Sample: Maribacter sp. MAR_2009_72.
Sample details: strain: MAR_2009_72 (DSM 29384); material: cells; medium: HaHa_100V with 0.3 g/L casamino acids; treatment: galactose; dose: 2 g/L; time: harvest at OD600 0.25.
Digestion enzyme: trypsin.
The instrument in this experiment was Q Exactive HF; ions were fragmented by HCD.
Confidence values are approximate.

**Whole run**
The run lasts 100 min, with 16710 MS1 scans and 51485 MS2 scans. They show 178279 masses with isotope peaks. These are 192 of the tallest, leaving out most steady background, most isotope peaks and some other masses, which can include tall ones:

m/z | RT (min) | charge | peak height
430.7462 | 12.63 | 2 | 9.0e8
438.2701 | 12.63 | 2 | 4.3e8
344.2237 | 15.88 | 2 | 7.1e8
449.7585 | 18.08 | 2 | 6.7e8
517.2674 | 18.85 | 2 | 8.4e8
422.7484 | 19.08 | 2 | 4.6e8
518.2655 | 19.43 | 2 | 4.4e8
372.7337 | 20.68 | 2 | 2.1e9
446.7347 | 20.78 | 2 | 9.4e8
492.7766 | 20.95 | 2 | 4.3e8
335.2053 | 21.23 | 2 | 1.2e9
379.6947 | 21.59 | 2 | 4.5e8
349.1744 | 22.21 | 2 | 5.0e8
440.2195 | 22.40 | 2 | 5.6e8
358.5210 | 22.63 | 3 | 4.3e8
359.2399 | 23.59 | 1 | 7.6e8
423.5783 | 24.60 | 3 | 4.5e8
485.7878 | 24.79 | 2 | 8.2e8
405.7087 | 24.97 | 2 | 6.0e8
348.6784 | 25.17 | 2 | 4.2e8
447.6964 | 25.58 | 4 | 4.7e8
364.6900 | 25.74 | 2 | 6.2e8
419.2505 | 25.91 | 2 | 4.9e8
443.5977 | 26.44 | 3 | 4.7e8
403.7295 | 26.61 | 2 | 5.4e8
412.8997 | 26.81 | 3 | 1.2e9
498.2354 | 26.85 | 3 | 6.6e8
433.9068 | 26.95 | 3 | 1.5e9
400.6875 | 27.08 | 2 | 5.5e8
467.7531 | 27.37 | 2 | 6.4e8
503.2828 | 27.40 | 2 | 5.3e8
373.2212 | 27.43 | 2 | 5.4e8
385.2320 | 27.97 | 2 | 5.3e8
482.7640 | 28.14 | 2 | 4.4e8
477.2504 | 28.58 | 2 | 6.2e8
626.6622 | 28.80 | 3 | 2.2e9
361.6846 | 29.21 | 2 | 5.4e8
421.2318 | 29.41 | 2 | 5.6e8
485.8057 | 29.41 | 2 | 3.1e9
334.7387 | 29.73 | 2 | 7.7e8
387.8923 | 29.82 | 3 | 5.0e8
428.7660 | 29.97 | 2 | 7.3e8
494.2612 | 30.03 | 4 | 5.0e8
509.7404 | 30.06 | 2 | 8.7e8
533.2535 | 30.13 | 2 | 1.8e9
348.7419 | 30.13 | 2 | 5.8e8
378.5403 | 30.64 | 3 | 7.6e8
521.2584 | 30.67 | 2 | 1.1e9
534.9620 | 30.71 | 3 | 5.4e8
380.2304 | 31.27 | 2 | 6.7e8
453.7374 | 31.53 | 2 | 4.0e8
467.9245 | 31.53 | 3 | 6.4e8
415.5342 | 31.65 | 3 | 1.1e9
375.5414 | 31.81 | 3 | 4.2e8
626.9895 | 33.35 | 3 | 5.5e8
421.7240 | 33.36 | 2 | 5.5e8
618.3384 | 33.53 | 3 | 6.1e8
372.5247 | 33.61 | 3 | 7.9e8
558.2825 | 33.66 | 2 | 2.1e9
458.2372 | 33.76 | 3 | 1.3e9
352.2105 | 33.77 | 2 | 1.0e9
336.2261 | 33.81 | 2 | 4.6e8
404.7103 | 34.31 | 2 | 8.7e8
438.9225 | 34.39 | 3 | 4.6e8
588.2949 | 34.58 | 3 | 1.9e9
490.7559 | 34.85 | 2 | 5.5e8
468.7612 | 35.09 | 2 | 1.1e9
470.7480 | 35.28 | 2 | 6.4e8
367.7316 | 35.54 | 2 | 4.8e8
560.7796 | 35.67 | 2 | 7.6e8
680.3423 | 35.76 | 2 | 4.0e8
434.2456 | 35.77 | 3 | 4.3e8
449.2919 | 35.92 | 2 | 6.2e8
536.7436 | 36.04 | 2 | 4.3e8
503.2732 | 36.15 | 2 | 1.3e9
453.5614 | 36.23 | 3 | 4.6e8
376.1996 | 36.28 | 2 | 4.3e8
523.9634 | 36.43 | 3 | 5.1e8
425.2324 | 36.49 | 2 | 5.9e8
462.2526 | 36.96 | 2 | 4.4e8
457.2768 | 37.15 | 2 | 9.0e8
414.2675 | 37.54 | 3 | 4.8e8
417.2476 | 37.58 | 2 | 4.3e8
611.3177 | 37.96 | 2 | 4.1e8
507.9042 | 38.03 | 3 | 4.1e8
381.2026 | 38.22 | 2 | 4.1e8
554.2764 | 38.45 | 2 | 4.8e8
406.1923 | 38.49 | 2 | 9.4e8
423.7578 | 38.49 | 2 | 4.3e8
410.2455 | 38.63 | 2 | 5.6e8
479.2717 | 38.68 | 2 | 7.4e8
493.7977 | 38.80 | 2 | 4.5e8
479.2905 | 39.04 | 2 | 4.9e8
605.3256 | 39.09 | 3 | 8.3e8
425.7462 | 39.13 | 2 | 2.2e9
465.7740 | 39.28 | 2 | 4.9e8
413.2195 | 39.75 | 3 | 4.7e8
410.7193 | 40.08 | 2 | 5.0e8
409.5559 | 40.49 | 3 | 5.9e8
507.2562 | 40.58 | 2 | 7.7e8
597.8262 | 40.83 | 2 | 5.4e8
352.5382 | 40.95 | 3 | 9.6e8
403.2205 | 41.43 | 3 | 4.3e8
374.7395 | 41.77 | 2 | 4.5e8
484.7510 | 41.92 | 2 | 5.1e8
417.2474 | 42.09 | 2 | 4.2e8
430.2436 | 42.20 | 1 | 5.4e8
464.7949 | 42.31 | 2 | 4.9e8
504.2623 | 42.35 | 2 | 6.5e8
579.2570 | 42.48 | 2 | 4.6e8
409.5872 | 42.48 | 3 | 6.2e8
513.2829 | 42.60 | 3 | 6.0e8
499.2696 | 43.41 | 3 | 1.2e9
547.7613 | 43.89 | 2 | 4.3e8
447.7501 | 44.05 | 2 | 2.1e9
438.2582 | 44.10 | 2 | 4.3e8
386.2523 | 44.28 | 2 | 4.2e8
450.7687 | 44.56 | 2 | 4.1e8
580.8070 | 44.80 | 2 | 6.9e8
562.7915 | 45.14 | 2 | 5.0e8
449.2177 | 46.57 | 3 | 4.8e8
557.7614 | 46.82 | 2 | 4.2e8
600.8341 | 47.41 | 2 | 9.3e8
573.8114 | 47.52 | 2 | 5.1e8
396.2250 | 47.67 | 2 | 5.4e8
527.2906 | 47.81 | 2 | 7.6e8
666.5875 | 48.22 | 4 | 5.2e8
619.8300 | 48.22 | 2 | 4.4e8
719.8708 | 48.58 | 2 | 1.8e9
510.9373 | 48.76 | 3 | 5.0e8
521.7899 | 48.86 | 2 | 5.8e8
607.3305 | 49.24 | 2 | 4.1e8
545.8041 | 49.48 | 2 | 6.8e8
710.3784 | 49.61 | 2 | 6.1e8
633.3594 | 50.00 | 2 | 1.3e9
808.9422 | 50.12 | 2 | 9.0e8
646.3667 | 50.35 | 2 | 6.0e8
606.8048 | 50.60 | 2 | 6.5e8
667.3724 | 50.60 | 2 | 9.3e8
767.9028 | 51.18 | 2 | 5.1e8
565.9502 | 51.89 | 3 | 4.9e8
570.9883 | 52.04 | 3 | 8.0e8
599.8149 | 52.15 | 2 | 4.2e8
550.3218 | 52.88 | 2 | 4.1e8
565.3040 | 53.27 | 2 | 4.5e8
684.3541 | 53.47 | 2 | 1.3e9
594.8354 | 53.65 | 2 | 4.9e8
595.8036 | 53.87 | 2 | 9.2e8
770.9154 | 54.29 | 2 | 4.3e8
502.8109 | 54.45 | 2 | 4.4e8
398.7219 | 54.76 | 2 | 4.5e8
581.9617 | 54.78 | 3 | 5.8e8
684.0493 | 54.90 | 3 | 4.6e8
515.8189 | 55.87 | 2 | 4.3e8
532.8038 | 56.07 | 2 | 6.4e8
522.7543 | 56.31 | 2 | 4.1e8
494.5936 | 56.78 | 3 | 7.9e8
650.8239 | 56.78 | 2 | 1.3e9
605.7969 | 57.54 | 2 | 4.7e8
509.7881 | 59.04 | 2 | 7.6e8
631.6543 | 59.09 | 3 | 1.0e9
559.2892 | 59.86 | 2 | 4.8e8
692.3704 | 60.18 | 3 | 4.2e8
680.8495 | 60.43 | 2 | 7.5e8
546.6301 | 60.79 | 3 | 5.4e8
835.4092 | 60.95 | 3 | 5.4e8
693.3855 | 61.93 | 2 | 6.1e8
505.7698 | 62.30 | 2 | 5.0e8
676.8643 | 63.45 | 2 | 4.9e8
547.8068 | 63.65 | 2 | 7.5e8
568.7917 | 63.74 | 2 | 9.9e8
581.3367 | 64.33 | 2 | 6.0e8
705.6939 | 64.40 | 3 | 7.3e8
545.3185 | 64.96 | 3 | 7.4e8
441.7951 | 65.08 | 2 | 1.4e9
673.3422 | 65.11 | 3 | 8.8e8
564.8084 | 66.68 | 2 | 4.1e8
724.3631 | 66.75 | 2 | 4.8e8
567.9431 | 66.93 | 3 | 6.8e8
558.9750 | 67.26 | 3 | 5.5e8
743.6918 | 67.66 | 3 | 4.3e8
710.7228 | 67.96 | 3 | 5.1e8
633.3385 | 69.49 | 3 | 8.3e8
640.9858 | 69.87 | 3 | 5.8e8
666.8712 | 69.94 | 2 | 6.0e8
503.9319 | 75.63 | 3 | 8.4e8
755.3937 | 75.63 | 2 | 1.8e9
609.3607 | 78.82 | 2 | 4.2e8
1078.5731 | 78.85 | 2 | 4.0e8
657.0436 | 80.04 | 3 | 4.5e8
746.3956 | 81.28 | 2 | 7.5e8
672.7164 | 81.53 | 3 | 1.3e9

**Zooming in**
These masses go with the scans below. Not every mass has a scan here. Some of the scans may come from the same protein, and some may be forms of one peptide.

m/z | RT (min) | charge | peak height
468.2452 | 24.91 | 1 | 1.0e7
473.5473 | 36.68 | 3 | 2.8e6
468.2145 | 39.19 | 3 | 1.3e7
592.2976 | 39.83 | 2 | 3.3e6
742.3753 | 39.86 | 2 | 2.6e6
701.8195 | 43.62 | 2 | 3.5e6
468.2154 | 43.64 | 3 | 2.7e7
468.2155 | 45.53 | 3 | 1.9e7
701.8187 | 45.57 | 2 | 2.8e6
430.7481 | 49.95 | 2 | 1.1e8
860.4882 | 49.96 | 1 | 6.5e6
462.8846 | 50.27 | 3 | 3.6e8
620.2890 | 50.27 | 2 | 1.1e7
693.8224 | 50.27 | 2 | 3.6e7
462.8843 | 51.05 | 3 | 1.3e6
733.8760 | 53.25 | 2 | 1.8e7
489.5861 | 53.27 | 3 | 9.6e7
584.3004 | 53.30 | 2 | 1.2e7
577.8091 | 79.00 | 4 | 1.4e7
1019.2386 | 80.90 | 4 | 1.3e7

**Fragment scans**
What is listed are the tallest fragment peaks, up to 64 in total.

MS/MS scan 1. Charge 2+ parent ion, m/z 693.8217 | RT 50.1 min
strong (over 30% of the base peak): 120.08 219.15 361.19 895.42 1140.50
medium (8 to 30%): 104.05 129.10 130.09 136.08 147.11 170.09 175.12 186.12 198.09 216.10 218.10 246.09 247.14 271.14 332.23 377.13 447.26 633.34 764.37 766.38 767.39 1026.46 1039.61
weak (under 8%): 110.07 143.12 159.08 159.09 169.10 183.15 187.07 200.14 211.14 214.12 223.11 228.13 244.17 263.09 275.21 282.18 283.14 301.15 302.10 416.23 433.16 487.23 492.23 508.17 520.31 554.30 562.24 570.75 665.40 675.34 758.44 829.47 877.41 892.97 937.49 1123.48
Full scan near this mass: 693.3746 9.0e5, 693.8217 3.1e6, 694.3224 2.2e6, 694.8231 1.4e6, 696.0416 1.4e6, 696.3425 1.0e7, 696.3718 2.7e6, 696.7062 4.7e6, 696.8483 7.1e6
Explained peaks:
y1 +K	147.11
y2 +K	275.21
y3 +G	332.23
y4 +D	447.26
y5 +W	633.34
y6 +M	764.37
y7 +M	895.42
y8 +M	1026.46
y9 +N	1140.50
y9 2+	570.75
b2 +FV	247.14
b3 +N	361.19
b4 +M	492.23
y1-H2O	129.10
y1-NH3	130.09
y7-H2O	877.41
y9-NH3	1123.48
y9-NH3 2+	562.24
a2	219.15
GK internal	186.12
VN internal	214.12
NM-CO internal	218.10
NM internal	246.09
MM internal	263.09
DGK internal	301.15
NMM internal	377.13
MWD internal	433.16
WDGK internal	487.23
NMMM internal	508.17
Imm-M	104.05
Imm-F	120.08
Imm-W	159.09
Best hit: FVNMMMWDGKK (99%)
Protein: Small ribosomal subunit protein uS7 (rpsG, A0A1H4N8S9, Maribacter dokdonensis)

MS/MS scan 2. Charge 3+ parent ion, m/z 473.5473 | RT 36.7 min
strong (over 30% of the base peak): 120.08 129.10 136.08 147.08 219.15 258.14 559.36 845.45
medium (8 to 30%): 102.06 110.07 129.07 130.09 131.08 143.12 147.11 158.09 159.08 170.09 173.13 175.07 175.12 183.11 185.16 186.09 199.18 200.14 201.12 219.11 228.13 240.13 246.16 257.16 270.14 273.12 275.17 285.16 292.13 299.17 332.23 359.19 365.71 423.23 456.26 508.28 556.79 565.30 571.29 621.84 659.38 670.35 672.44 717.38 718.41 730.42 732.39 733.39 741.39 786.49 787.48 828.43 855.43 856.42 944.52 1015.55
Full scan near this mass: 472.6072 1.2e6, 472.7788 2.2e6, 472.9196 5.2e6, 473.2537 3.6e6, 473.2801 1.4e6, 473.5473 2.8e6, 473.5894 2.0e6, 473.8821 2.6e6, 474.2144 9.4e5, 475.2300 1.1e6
Explained peaks:
y1 +K	147.11
y3 +GK	332.23
y1-H2O	129.10
y1-NH3	130.09
a2	219.15
Imm-F	120.08
Best hit: FVNMM(ox)M(ox)WDGKK (35%); or FVNM(ox)MM(ox)WDGKK (15%); or FVNM(ox)M(ox)MWDGKK (10%)
The peaks do not settle the modification site.
Protein: Small ribosomal subunit protein uS7 (rpsG, A0A1H4N8S9, Maribacter dokdonensis), if the peptide is right
Further peaks fit a co-eluting peptide: SSLNAVDALRDQK [z=3] - b2 175.07, y2 275.17, y5 659.38, y6 730.42, y7 845.45, y8 944.52

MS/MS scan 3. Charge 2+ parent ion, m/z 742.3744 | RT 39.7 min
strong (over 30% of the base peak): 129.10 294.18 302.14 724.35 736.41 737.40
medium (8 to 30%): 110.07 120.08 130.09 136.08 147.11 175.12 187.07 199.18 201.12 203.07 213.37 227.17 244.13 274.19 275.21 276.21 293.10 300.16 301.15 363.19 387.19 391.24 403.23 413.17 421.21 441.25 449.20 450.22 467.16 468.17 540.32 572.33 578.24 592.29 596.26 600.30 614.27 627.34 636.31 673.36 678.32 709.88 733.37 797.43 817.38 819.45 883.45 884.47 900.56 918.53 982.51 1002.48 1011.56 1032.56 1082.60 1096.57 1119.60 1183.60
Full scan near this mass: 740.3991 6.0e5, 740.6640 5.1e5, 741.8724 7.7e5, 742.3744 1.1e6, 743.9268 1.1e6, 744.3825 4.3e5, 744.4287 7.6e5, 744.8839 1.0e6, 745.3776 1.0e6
Explained peaks:
y1 +R	175.12
y2 +V	274.19
y3 +E	403.23
y6 +PHV	736.41
y7 +M(ox)	883.45
y8 +V	982.51
y9 +N	1096.57
y10 +S	1183.60
y10 2+	592.29
b2 +DA	187.07
b3 +L	300.16
b4 +S	387.19
b6 +NV	600.30
y7-CH4SO	819.45
y9-CH4SO	1032.56
y10-CH4SO	1119.60
parent-CH4SO 2+	709.88
parent-NH3 2+	733.37
SNV internal	301.15
Imm-H	110.07
Best hit: DALSNVM(ox)PHVEVR selected as M+1 (99%)
Protein: Small ribosomal subunit protein uS7 (rpsG, A0A1H4N8S9, Maribacter dokdonensis)

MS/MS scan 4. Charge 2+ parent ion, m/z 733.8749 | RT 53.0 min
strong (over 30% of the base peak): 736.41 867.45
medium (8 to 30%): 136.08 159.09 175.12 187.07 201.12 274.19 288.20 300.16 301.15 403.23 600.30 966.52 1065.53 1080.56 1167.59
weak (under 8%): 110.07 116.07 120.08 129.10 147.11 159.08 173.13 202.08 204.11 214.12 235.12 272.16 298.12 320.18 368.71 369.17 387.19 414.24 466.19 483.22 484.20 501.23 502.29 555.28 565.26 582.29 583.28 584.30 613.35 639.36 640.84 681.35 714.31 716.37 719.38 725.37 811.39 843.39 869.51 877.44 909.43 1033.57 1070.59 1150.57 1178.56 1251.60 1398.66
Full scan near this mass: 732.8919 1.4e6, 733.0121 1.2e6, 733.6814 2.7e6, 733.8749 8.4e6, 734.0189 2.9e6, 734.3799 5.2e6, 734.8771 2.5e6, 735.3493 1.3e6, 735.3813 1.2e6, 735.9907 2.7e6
Explained peaks:
y1 +R	175.12
y2 +V	274.19
y3 +E	403.23
y4 +V	502.29
y5 +H	639.36
y6 +P	736.41
y6 2+	368.71
y7 +M	867.45
y8 +V	966.52
y9 +N	1080.56
y10 +S	1167.59
y10 2+	584.30
y11 2+ +L	640.84
b2 +DA	187.07
b3 +L	300.16
b4 +S	387.19
b5 +N	501.23
b6 +V	600.30
y6-NH3	719.38
y10-NH3	1150.57
b5-H2O	483.22
b5-NH3	484.20
b6-H2O	582.29
b6-NH3	583.28
b7-NH3	714.31
a2	159.08
a3	272.16
parent-NH3 2+	725.37
SN internal	202.08
NV internal	214.12
PH internal	235.12
SNV internal	301.15
LSNV internal	414.24
Imm-H	110.07
Best hit: DALSNVMPHVEVR (99%)
Protein: Small ribosomal subunit protein uS7 (rpsG, A0A1H4N8S9, Maribacter dokdonensis)
Further peaks fit a co-eluting peptide: ISEGGNSGVFWGVNEDEKFK [z=3] - y1 147.11, b2 201.12, y7 909.43, y9 1065.53, y10 1251.60, y11 1398.66

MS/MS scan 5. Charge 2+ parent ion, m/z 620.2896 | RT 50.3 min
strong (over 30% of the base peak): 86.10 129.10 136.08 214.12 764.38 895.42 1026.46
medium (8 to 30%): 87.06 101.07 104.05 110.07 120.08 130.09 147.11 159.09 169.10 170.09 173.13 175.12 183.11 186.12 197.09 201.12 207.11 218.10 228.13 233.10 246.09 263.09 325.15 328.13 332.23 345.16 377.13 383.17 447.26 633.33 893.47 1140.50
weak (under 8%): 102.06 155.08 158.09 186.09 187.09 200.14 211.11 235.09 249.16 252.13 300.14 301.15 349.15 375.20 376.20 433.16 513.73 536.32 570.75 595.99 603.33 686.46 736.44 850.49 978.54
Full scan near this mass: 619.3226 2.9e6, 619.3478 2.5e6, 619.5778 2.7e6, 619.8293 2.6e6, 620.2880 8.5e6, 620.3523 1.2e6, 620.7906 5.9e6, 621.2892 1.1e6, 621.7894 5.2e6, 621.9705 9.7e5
Against scan 1, this peptide measures about 147.06 Da lighter. The two peak together, so the shorter may have broken off the longer in the ion source. The peaks in common include scan 1's y3, y4, y5, y6, y7, y8, y9 and y9 2+. Shifted by that mass: that scan's b3 to 214.12 (b2 here), b4 to 345.16 (b3 here).
Explained peaks:
y1 +K	147.11
y3 +GK	332.23
y4 +D	447.26
y5 +W	633.33
y6 +M	764.38
y7 +M	895.42
y8 +M	1026.46
y8 2+	513.73
y9 +N	1140.50
y9 2+	570.75
b2 +VN	214.12
b3 +M	345.16
y1-H2O	129.10
y1-NH3	130.09
b2-NH3	197.09
b3-NH3	328.13
a2	186.12
NM-CO internal	218.10
MM-CO internal	235.09
NM internal	246.09
MM internal	263.09
NMM internal	377.13
MWD internal	433.16
Imm-N	87.06
Imm-M	104.05
Imm-W	159.09
Best hit: VNMMMWDGKK (99%)
Protein: Small ribosomal subunit protein uS7 (rpsG, A0A1H4N8S9, Maribacter dokdonensis)

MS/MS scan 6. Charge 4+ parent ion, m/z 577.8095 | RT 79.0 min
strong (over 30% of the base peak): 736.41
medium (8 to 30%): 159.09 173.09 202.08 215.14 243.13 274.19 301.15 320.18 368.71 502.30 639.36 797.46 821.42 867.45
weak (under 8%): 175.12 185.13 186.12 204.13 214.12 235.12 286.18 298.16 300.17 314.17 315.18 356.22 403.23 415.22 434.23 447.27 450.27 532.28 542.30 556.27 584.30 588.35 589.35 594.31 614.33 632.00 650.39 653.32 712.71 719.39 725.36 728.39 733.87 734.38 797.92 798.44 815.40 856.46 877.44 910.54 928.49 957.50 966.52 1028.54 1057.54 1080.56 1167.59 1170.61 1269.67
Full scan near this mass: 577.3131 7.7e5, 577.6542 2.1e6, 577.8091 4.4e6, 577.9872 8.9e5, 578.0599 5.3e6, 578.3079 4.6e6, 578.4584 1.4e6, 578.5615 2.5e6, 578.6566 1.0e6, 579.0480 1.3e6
Against scan 4, this peptide measures about 841.47 Da heavier. The peaks in common include scan 4's y5, y6, y6 2+, y7, y8, y9, y10 and y10 2+. Moved by the same mass: scan 4's b2 to 1028.54 (b9 here).
Explained peaks:
y1 +R	175.12
y2 +V	274.19
y3 +E	403.23
y4 +V	502.30
y5 +H	639.36
y5 2+	320.18
y6 +P	736.41
y6 2+	368.71
y7 +M	867.45
y7 2+	434.23
y8 +V	966.52
y9 +N	1080.56
y10 +S	1167.59
y10 2+	584.30
y13 2+ +DAL	733.87
y14 2+ +K	797.92
y14 3+	532.28
y15 3+ +W	594.31
y16 3+ +L	632.00
y18 3+ +LE	712.71
b2 +TA	173.09
b3 +L	286.18
b4 +E	415.22
b8	957.50
b9 +A	1028.54
y6-NH3	719.39
y13-NH3 2+	725.36
AL internal	185.13
NV-CO internal	186.12
SN internal	202.08
NV internal	214.12
LE-CO internal	215.14
PH internal	235.12
LE internal	243.13
LW internal	300.17
SNV internal	301.15
ALE internal	314.17
LEL internal	356.22
Imm-W	159.09
y13 2+ M+1	734.38
Best hit: TALELWKDALSNVMPHVEVR (99%)
Protein: Small ribosomal subunit protein uS7 (rpsG, A0A1H4N8S9, Maribacter dokdonensis)

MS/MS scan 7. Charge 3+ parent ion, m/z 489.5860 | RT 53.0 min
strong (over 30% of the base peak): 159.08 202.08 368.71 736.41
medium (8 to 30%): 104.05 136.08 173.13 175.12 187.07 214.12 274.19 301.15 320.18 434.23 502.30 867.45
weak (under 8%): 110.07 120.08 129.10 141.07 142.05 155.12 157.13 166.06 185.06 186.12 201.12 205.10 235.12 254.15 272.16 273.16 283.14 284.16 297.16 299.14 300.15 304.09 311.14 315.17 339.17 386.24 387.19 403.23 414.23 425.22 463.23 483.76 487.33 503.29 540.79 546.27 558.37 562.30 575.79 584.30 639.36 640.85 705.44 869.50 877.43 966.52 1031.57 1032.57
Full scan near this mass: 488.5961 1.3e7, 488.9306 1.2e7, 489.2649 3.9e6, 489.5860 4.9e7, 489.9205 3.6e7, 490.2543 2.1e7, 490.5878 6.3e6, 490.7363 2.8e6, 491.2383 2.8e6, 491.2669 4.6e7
Same neutral mass as scan 4, at another charge and at about the same time. Shared peaks include that scan's y4, y5, y6, y6 2+, y7, y8, y10 2+ and y11 2+.
Explained peaks:
y1 +R	175.12
y2 +V	274.19
y3 +E	403.23
y4 +V	502.30
y5 +H	639.36
y5 2+	320.18
y6 +P	736.41
y6 2+	368.71
y7 +M	867.45
y7 2+	434.23
y8 +V	966.52
y8 2+	483.76
y9 2+ +N	540.79
y10 2+ +S	584.30
y11 2+ +L	640.85
b2 +DA	187.07
b3 +L	300.15
y7-H2O 2+	425.22
y10-NH3 2+	575.79
a2	159.08
a3	272.16
LS-CO internal	173.13
NV-CO internal	186.12
LS internal	201.12
SN internal	202.08
NV internal	214.12
PH internal	235.12
SNV-H2O internal	283.14
LSN-H2O internal	297.16
SNV internal	301.15
LSN internal	315.17
LSNV internal	414.23
PHVEV internal	562.30
Imm-M	104.05
Imm-H	110.07
Best hit: DALSNVMPHVEVR (99%)
Protein: Small ribosomal subunit protein uS7 (rpsG, A0A1H4N8S9, Maribacter dokdonensis)

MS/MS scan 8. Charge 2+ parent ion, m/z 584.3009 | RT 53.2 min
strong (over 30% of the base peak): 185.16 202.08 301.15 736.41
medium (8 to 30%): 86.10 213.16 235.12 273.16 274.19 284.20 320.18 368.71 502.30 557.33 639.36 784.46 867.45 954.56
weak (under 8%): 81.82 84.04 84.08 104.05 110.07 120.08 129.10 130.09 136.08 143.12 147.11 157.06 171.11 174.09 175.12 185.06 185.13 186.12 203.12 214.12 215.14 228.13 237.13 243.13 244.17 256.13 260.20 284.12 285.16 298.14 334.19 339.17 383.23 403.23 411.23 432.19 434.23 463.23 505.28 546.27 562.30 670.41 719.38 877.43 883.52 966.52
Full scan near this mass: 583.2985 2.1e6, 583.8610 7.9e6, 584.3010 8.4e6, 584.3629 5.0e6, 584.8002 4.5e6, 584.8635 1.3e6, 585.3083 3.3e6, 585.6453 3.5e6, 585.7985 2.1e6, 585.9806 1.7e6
Relative to scan 4, the neutral mass is about 299.15 Da lighter. Shared peaks include that scan's y2, y3, y4, y5, y6, y6 2+, y7 and y8. Shifted by that mass: that scan's b5 to 202.08 (b2 here), b6 to 301.15 (b3 here).
Explained peaks:
y1 +R	175.12
y2 +V	274.19
y3 +E	403.23
y4 +V	502.30
y5 +H	639.36
y5 2+	320.18
y6 +P	736.41
y6 2+	368.71
y7 +M	867.45
y7 2+	434.23
y8 +V	966.52
b2 +SN	202.08
b3 +V	301.15
b4 +M	432.19
y6-NH3	719.38
b2-NH3	185.06
b3-NH3	284.12
a2	174.09
a3	273.16
NV-CO internal	186.12
NV internal	214.12
PH internal	235.12
HV internal	237.13
PHV internal	334.19
PHVE internal	463.23
PHVEV internal	562.30
Imm-E-H2O	84.04
Imm-M	104.05
Imm-H	110.07
Best hit: SNVMPHVEVR (99%)
Protein: Small ribosomal subunit protein uS7 (rpsG, A0A1H4N8S9, Maribacter dokdonensis)

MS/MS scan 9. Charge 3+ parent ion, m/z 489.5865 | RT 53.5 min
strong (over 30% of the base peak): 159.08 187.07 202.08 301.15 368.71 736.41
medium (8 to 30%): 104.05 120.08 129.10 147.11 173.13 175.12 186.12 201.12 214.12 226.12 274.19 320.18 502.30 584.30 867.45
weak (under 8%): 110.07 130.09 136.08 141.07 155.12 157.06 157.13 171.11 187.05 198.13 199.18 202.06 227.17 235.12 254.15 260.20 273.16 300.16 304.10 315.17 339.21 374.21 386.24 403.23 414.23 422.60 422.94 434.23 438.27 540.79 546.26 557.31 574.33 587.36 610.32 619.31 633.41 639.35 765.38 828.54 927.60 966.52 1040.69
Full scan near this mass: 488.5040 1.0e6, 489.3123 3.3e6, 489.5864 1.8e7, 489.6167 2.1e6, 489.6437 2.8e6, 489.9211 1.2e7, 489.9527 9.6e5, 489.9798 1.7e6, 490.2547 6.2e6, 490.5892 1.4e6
The same precursor as scan 7. Shared peaks include scan 7's y5 2+, y6, y6 2+, y7, y7 2+, y8, y9 2+ and y10 2+.
Explained peaks:
y1 +R	175.12
y2 +V	274.19
y3 +E	403.23
y4 +V	502.30
y5 +H	639.35
y5 2+	320.18
y6 +P	736.41
y6 2+	368.71
y7 +M	867.45
y7 2+	434.23
y8 +V	966.52
y9 2+ +N	540.79
y10 2+ +S	584.30
b2 +DA	187.07
b3 +L	300.16
a2	159.08
LS-CO internal	173.13
NV-CO internal	186.12
LS internal	201.12
SN internal	202.08
NV internal	214.12
PH internal	235.12
SNV internal	301.15
LSN internal	315.17
LSNV internal	414.23
Imm-M	104.05
Imm-H	110.07
Best hit: DALSNVMPHVEVR (99%)
Protein: Small ribosomal subunit protein uS7 (rpsG, A0A1H4N8S9, Maribacter dokdonensis)

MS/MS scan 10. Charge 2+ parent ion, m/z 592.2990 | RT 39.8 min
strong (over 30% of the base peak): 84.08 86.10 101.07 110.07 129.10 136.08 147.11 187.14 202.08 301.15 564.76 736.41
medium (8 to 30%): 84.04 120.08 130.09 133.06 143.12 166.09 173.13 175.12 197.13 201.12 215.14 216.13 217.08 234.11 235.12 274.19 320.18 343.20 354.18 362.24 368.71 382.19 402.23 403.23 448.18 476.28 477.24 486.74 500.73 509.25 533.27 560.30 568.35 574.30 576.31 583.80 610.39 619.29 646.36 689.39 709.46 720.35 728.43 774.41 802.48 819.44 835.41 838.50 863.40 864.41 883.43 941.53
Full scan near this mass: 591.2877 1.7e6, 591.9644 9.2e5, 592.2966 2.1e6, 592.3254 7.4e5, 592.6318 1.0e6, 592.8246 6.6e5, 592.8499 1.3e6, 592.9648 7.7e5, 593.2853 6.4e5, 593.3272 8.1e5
Compared with scan 8, this peptide measures about 16.00 Da heavier. Shared peaks include scan 8's b2, b3, y1, y2, y3, y5 2+, y6 and y6 2+. Moved by the same mass: scan 8's b4 to 448.18.
Explained peaks:
y1 +R	175.12
y2 +V	274.19
y3 +E	403.23
y5 2+ +HV	320.18
y6 +P	736.41
y6 2+	368.71
b2 +SN	202.08
b3 +V	301.15
b4 +M(ox)	448.18
parent-CH4SO 2+	560.30
Imm-E-H2O	84.04
Imm-H	110.07
Best hit: SNVM(ox)PHVEVR (99%)
Protein: Small ribosomal subunit protein uS7 (rpsG, A0A1H4N8S9, Maribacter dokdonensis)

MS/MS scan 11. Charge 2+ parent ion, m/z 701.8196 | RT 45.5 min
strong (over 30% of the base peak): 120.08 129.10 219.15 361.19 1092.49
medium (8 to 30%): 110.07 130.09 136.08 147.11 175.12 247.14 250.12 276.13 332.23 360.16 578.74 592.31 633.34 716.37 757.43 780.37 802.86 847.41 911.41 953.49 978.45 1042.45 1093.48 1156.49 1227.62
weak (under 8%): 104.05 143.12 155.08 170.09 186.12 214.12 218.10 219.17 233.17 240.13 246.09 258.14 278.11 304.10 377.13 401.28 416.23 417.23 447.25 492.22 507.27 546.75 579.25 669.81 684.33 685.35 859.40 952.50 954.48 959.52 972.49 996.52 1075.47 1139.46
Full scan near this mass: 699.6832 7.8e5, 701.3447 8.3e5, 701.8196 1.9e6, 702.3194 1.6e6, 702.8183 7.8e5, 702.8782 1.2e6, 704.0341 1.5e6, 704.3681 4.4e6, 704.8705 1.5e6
Relative to scan 1, this peptide measures about 16.00 Da heavier. Shared peaks include scan 1's b2, b3, b4, y1, y3, y4 and y5. Moved by the same mass, divided by the ion's charge: scan 1's y6 to 780.37, y7 to 911.41, y8 to 1042.45, y9 to 1156.49, y9 2+ to 578.74.
Explained peaks:
y1 +K	147.11
y3 +GK	332.23
y4 +D	447.25
y5 +W	633.34
y6 +M(ox)	780.37
y7 +M	911.41
y8 +M	1042.45
y9 +N	1156.49
y9 2+	578.74
b2 +FV	247.14
b3 +N	361.19
b4 +M	492.22
y1-H2O	129.10
y1-NH3	130.09
y6-CH4SO	716.37
y7-CH4SO	847.41
y8-CH4SO	978.45
y9-CH4SO	1092.49
y9-NH3	1139.46
a2	219.15
GK internal	186.12
VN internal	214.12
NM-CO internal	218.10
NM internal	246.09
NMM internal	377.13
Imm-M	104.05
Imm-F	120.08
Best hit: FVNMMM(ox)WDGKK (98%)
Protein: Small ribosomal subunit protein uS7 (rpsG, A0A1H4N8S9, Maribacter dokdonensis)

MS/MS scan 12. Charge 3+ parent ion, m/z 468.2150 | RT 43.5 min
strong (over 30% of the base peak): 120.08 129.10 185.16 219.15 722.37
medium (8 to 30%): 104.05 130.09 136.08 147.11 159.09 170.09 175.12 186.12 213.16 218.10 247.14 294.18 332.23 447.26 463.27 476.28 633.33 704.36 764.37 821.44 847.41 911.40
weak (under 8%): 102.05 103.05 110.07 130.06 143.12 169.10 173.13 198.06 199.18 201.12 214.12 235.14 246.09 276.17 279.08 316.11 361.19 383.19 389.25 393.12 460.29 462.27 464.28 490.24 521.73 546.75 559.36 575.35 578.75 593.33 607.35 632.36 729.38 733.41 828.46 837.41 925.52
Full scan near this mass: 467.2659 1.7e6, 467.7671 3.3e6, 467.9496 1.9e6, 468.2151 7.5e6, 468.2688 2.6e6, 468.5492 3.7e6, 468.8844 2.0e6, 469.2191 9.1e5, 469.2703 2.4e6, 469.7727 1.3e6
Same neutral mass as scan 11, in a different charge state, but 2 min earlier. A modification may sit on another residue here, which would move the fragments between the two sites. Recurring here: scan 11's b2, b3, y1, y3, y4, y5, y7 and y9 2+.
Explained peaks:
y1 +K	147.11
y3 +GK	332.23
y4 +D	447.26
y5 +W	633.33
y6 +M	764.37
y7 +M(ox)	911.40
y8 2+ +M	521.73
y9 2+ +N	578.75
b2 +FV	247.14
b3 +N	361.19
y1-H2O	129.10
y1-NH3	130.09
y7-CH4SO	847.41
y9-CH4SO 2+	546.75
a2	219.15
NMM(ox) internal	393.12
Imm-M	104.05
Imm-F	120.08
Imm-W	159.09
Best hit: FVNMM(ox)MWDGKK (90%)
Protein: Small ribosomal subunit protein uS7 (rpsG, A0A1H4N8S9, Maribacter dokdonensis)
Further peaks fit a co-eluting peptide: LVEEGIFK [z=2] - b2 213.16, y2 294.18, y4 464.28, y5 593.33, y6 722.37, y7 821.44

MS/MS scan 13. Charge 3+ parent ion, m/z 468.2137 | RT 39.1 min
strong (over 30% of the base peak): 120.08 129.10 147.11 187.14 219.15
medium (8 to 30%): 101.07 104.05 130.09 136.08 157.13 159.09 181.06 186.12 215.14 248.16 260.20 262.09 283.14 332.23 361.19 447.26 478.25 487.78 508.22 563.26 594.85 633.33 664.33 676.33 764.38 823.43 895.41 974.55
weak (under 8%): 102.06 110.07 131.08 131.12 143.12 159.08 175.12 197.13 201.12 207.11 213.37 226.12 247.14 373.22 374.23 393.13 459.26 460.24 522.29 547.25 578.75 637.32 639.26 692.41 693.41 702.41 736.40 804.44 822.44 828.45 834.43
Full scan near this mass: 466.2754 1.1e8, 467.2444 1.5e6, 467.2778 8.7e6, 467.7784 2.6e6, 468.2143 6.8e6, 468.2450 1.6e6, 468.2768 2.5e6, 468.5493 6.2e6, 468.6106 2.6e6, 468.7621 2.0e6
The same precursor as scan 12, but 4 min earlier. A modification may sit on another residue here, which would move the fragments between the two sites. Shared peaks include that scan's b2, b3, y1, y3, y4, y5, y6 and y9 2+.
Explained peaks:
y1 +K	147.11
y3 +GK	332.23
y4 +D	447.26
y5 +W	633.33
y6 +M	764.38
y7 +M	895.41
y9 2+ +NM(ox)	578.75
b2 +FV	247.14
b3 +N	361.19
b4 +M(ox)	508.22
b5 +M	639.26
y1-H2O	129.10
y1-NH3	130.09
a2	219.15
GK internal	186.12
NM(ox) internal	262.09
NM(ox)M internal	393.13
Imm-M	104.05
Imm-F	120.08
Imm-W	159.09
Best hit: FVNM(ox)MMWDGKK (98%)
Protein: Small ribosomal subunit protein uS7 (rpsG, A0A1H4N8S9, Maribacter dokdonensis)

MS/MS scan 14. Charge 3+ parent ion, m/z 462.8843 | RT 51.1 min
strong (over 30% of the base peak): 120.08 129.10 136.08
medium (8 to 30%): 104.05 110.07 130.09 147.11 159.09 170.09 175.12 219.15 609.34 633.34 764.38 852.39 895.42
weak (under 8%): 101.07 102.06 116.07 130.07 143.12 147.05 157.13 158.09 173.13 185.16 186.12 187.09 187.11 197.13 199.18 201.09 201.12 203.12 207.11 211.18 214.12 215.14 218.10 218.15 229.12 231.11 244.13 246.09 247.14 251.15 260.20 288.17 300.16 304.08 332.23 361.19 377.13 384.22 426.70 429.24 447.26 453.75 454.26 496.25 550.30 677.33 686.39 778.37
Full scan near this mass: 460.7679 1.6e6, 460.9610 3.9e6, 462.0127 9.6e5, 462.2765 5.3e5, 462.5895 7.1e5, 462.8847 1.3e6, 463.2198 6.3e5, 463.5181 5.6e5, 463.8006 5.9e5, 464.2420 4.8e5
Same neutral mass as scan 1, at another charge. Recurring here: that scan's b2, b3, y1, y3, y4, y5, y6 and y7.
Explained peaks:
y1 +K	147.11
y3 +GK	332.23
y4 +D	447.26
y5 +W	633.34
y6 +M	764.38
y7 +M	895.42
b2 +FV	247.14
b3 +N	361.19
y1-H2O	129.10
y1-NH3	130.09
y4-H2O	429.24
a2	219.15
GK internal	186.12
VN internal	214.12
NM-CO internal	218.10
NM internal	246.09
NMM internal	377.13
Imm-M	104.05
Imm-F	120.08
Imm-W	159.09
Best hit: FVNMMMWDGKK (99%)
Protein: Small ribosomal subunit protein uS7 (rpsG, A0A1H4N8S9, Maribacter dokdonensis)

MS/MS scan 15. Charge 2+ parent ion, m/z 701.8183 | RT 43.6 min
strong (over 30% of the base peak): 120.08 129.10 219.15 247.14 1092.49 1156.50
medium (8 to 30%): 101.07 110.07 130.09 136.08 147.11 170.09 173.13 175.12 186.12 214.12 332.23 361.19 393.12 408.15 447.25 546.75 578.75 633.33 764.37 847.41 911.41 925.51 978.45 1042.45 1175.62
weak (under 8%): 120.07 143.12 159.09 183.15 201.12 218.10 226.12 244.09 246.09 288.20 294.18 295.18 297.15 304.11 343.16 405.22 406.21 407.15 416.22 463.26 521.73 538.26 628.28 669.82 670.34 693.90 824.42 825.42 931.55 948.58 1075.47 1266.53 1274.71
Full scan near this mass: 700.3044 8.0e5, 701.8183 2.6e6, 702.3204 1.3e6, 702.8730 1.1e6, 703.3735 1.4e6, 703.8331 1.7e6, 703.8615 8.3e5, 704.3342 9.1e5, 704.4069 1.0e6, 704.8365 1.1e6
Same neutral mass as scan 12, in a different charge state and at about the same time. Shared peaks include scan 12's y1, y3, y4, y5, y6, y7, y8 2+ and y9 2+.
Explained peaks:
y1 +K	147.11
y3 +GK	332.23
y4 +D	447.25
y5 +W	633.33
y6 +M	764.37
y7 +M(ox)	911.41
y8 +M	1042.45
y8 2+	521.73
y9 +N	1156.50
y9 2+	578.75
y10 2+ +V	628.28
b2 +FV	247.14
b3 +N	361.19
y1-H2O	129.10
y1-NH3	130.09
y7-CH4SO	847.41
y8-CH4SO	978.45
y9-CH4SO	1092.49
y9-CH4SO 2+	546.75
a2	219.15
parent-CH4SO 2+	669.82
GK internal	186.12
VN internal	214.12
NM-CO internal	218.10
NM internal	246.09
NMM(ox) internal	393.12
Imm-F	120.08
Imm-W	159.09
Best hit: FVNMM(ox)MWDGKK (90%); or FVNMMM(ox)WDGKK (5%)
The peaks do not settle the modification site.
Protein: Small ribosomal subunit protein uS7 (rpsG, A0A1H4N8S9, Maribacter dokdonensis)

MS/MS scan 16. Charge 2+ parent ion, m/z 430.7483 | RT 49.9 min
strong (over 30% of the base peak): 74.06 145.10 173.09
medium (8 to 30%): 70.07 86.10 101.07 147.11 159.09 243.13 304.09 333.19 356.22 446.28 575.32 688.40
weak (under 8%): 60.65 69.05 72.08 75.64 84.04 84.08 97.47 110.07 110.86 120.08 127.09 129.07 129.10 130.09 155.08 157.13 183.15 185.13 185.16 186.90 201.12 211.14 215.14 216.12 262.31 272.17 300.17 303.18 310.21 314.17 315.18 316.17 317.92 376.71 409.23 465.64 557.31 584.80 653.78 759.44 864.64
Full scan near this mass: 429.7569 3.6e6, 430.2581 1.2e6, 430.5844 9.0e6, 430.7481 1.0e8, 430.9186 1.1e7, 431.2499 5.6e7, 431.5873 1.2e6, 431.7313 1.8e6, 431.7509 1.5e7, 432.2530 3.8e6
Explained peaks:
y1 +K	147.11
y2 +W	333.19
y3 +L	446.28
y4 +E	575.32
y5 +L	688.40
y6 +A	759.44
b2 +TA	173.09
y1-H2O	129.10
y1-NH3	130.09
y2-H2O	315.18
y2-NH3	316.17
y4-H2O	557.31
b2-H2O	155.08
a1	74.06
a2	145.10
AL-CO internal	157.13
AL internal	185.13
LE-CO internal	215.14
LE internal	243.13
LW internal	300.17
ALE internal	314.17
LEL internal	356.22
Imm-E-H2O	84.04
Imm-K-NH3	84.08
Imm-L/I	86.10
Imm-W	159.09
Best hit: TALELWK (99%)
Protein: Small ribosomal subunit protein uS7 (rpsG, A0A1H4N8S9, Maribacter dokdonensis)

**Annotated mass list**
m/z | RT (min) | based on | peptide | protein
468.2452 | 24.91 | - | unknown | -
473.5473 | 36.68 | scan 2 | FVNMM(ox)M(ox)WDGKK (only a guess) | rpsG, if the peptide is right
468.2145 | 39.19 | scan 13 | FVNM(ox)MMWDGKK | rpsG
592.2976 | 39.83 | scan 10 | SNVM(ox)PHVEVR | rpsG
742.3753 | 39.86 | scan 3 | DALSNVM(ox)PHVEVR selected as M+1 | rpsG
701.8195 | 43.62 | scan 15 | FVNMM(ox)MWDGKK (site uncertain) | rpsG
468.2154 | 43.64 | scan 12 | FVNMM(ox)MWDGKK | rpsG
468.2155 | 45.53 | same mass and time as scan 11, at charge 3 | FVNMMM(ox)WDGKK | rpsG
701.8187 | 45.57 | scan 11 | FVNMMM(ox)WDGKK | rpsG
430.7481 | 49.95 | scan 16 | TALELWK | rpsG
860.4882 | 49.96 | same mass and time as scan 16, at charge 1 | TALELWK | rpsG
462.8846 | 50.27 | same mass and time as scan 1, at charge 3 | FVNMMMWDGKK | rpsG
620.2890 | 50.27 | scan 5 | VNMMMWDGKK | rpsG
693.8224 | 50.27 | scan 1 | FVNMMMWDGKK | rpsG
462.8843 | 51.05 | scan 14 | FVNMMMWDGKK | rpsG
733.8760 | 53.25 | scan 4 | DALSNVMPHVEVR | rpsG
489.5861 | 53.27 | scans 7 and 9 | DALSNVMPHVEVR | rpsG
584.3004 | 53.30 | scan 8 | SNVMPHVEVR | rpsG
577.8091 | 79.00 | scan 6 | TALELWKDALSNVMPHVEVR | rpsG
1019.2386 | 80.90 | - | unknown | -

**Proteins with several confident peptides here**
- Scans 1, 3, 4, 5, 6, 7, 8, 9, 10, 11, 12, 13, 14, 15 and 16: 6 peptides of Small ribosomal subunit protein uS7 (rpsG, A0A1H4N8S9, Maribacter dokdonensis). These scans cover residues 25-35 and 59-78 of its 158 residues. Scan 2 may belong here too.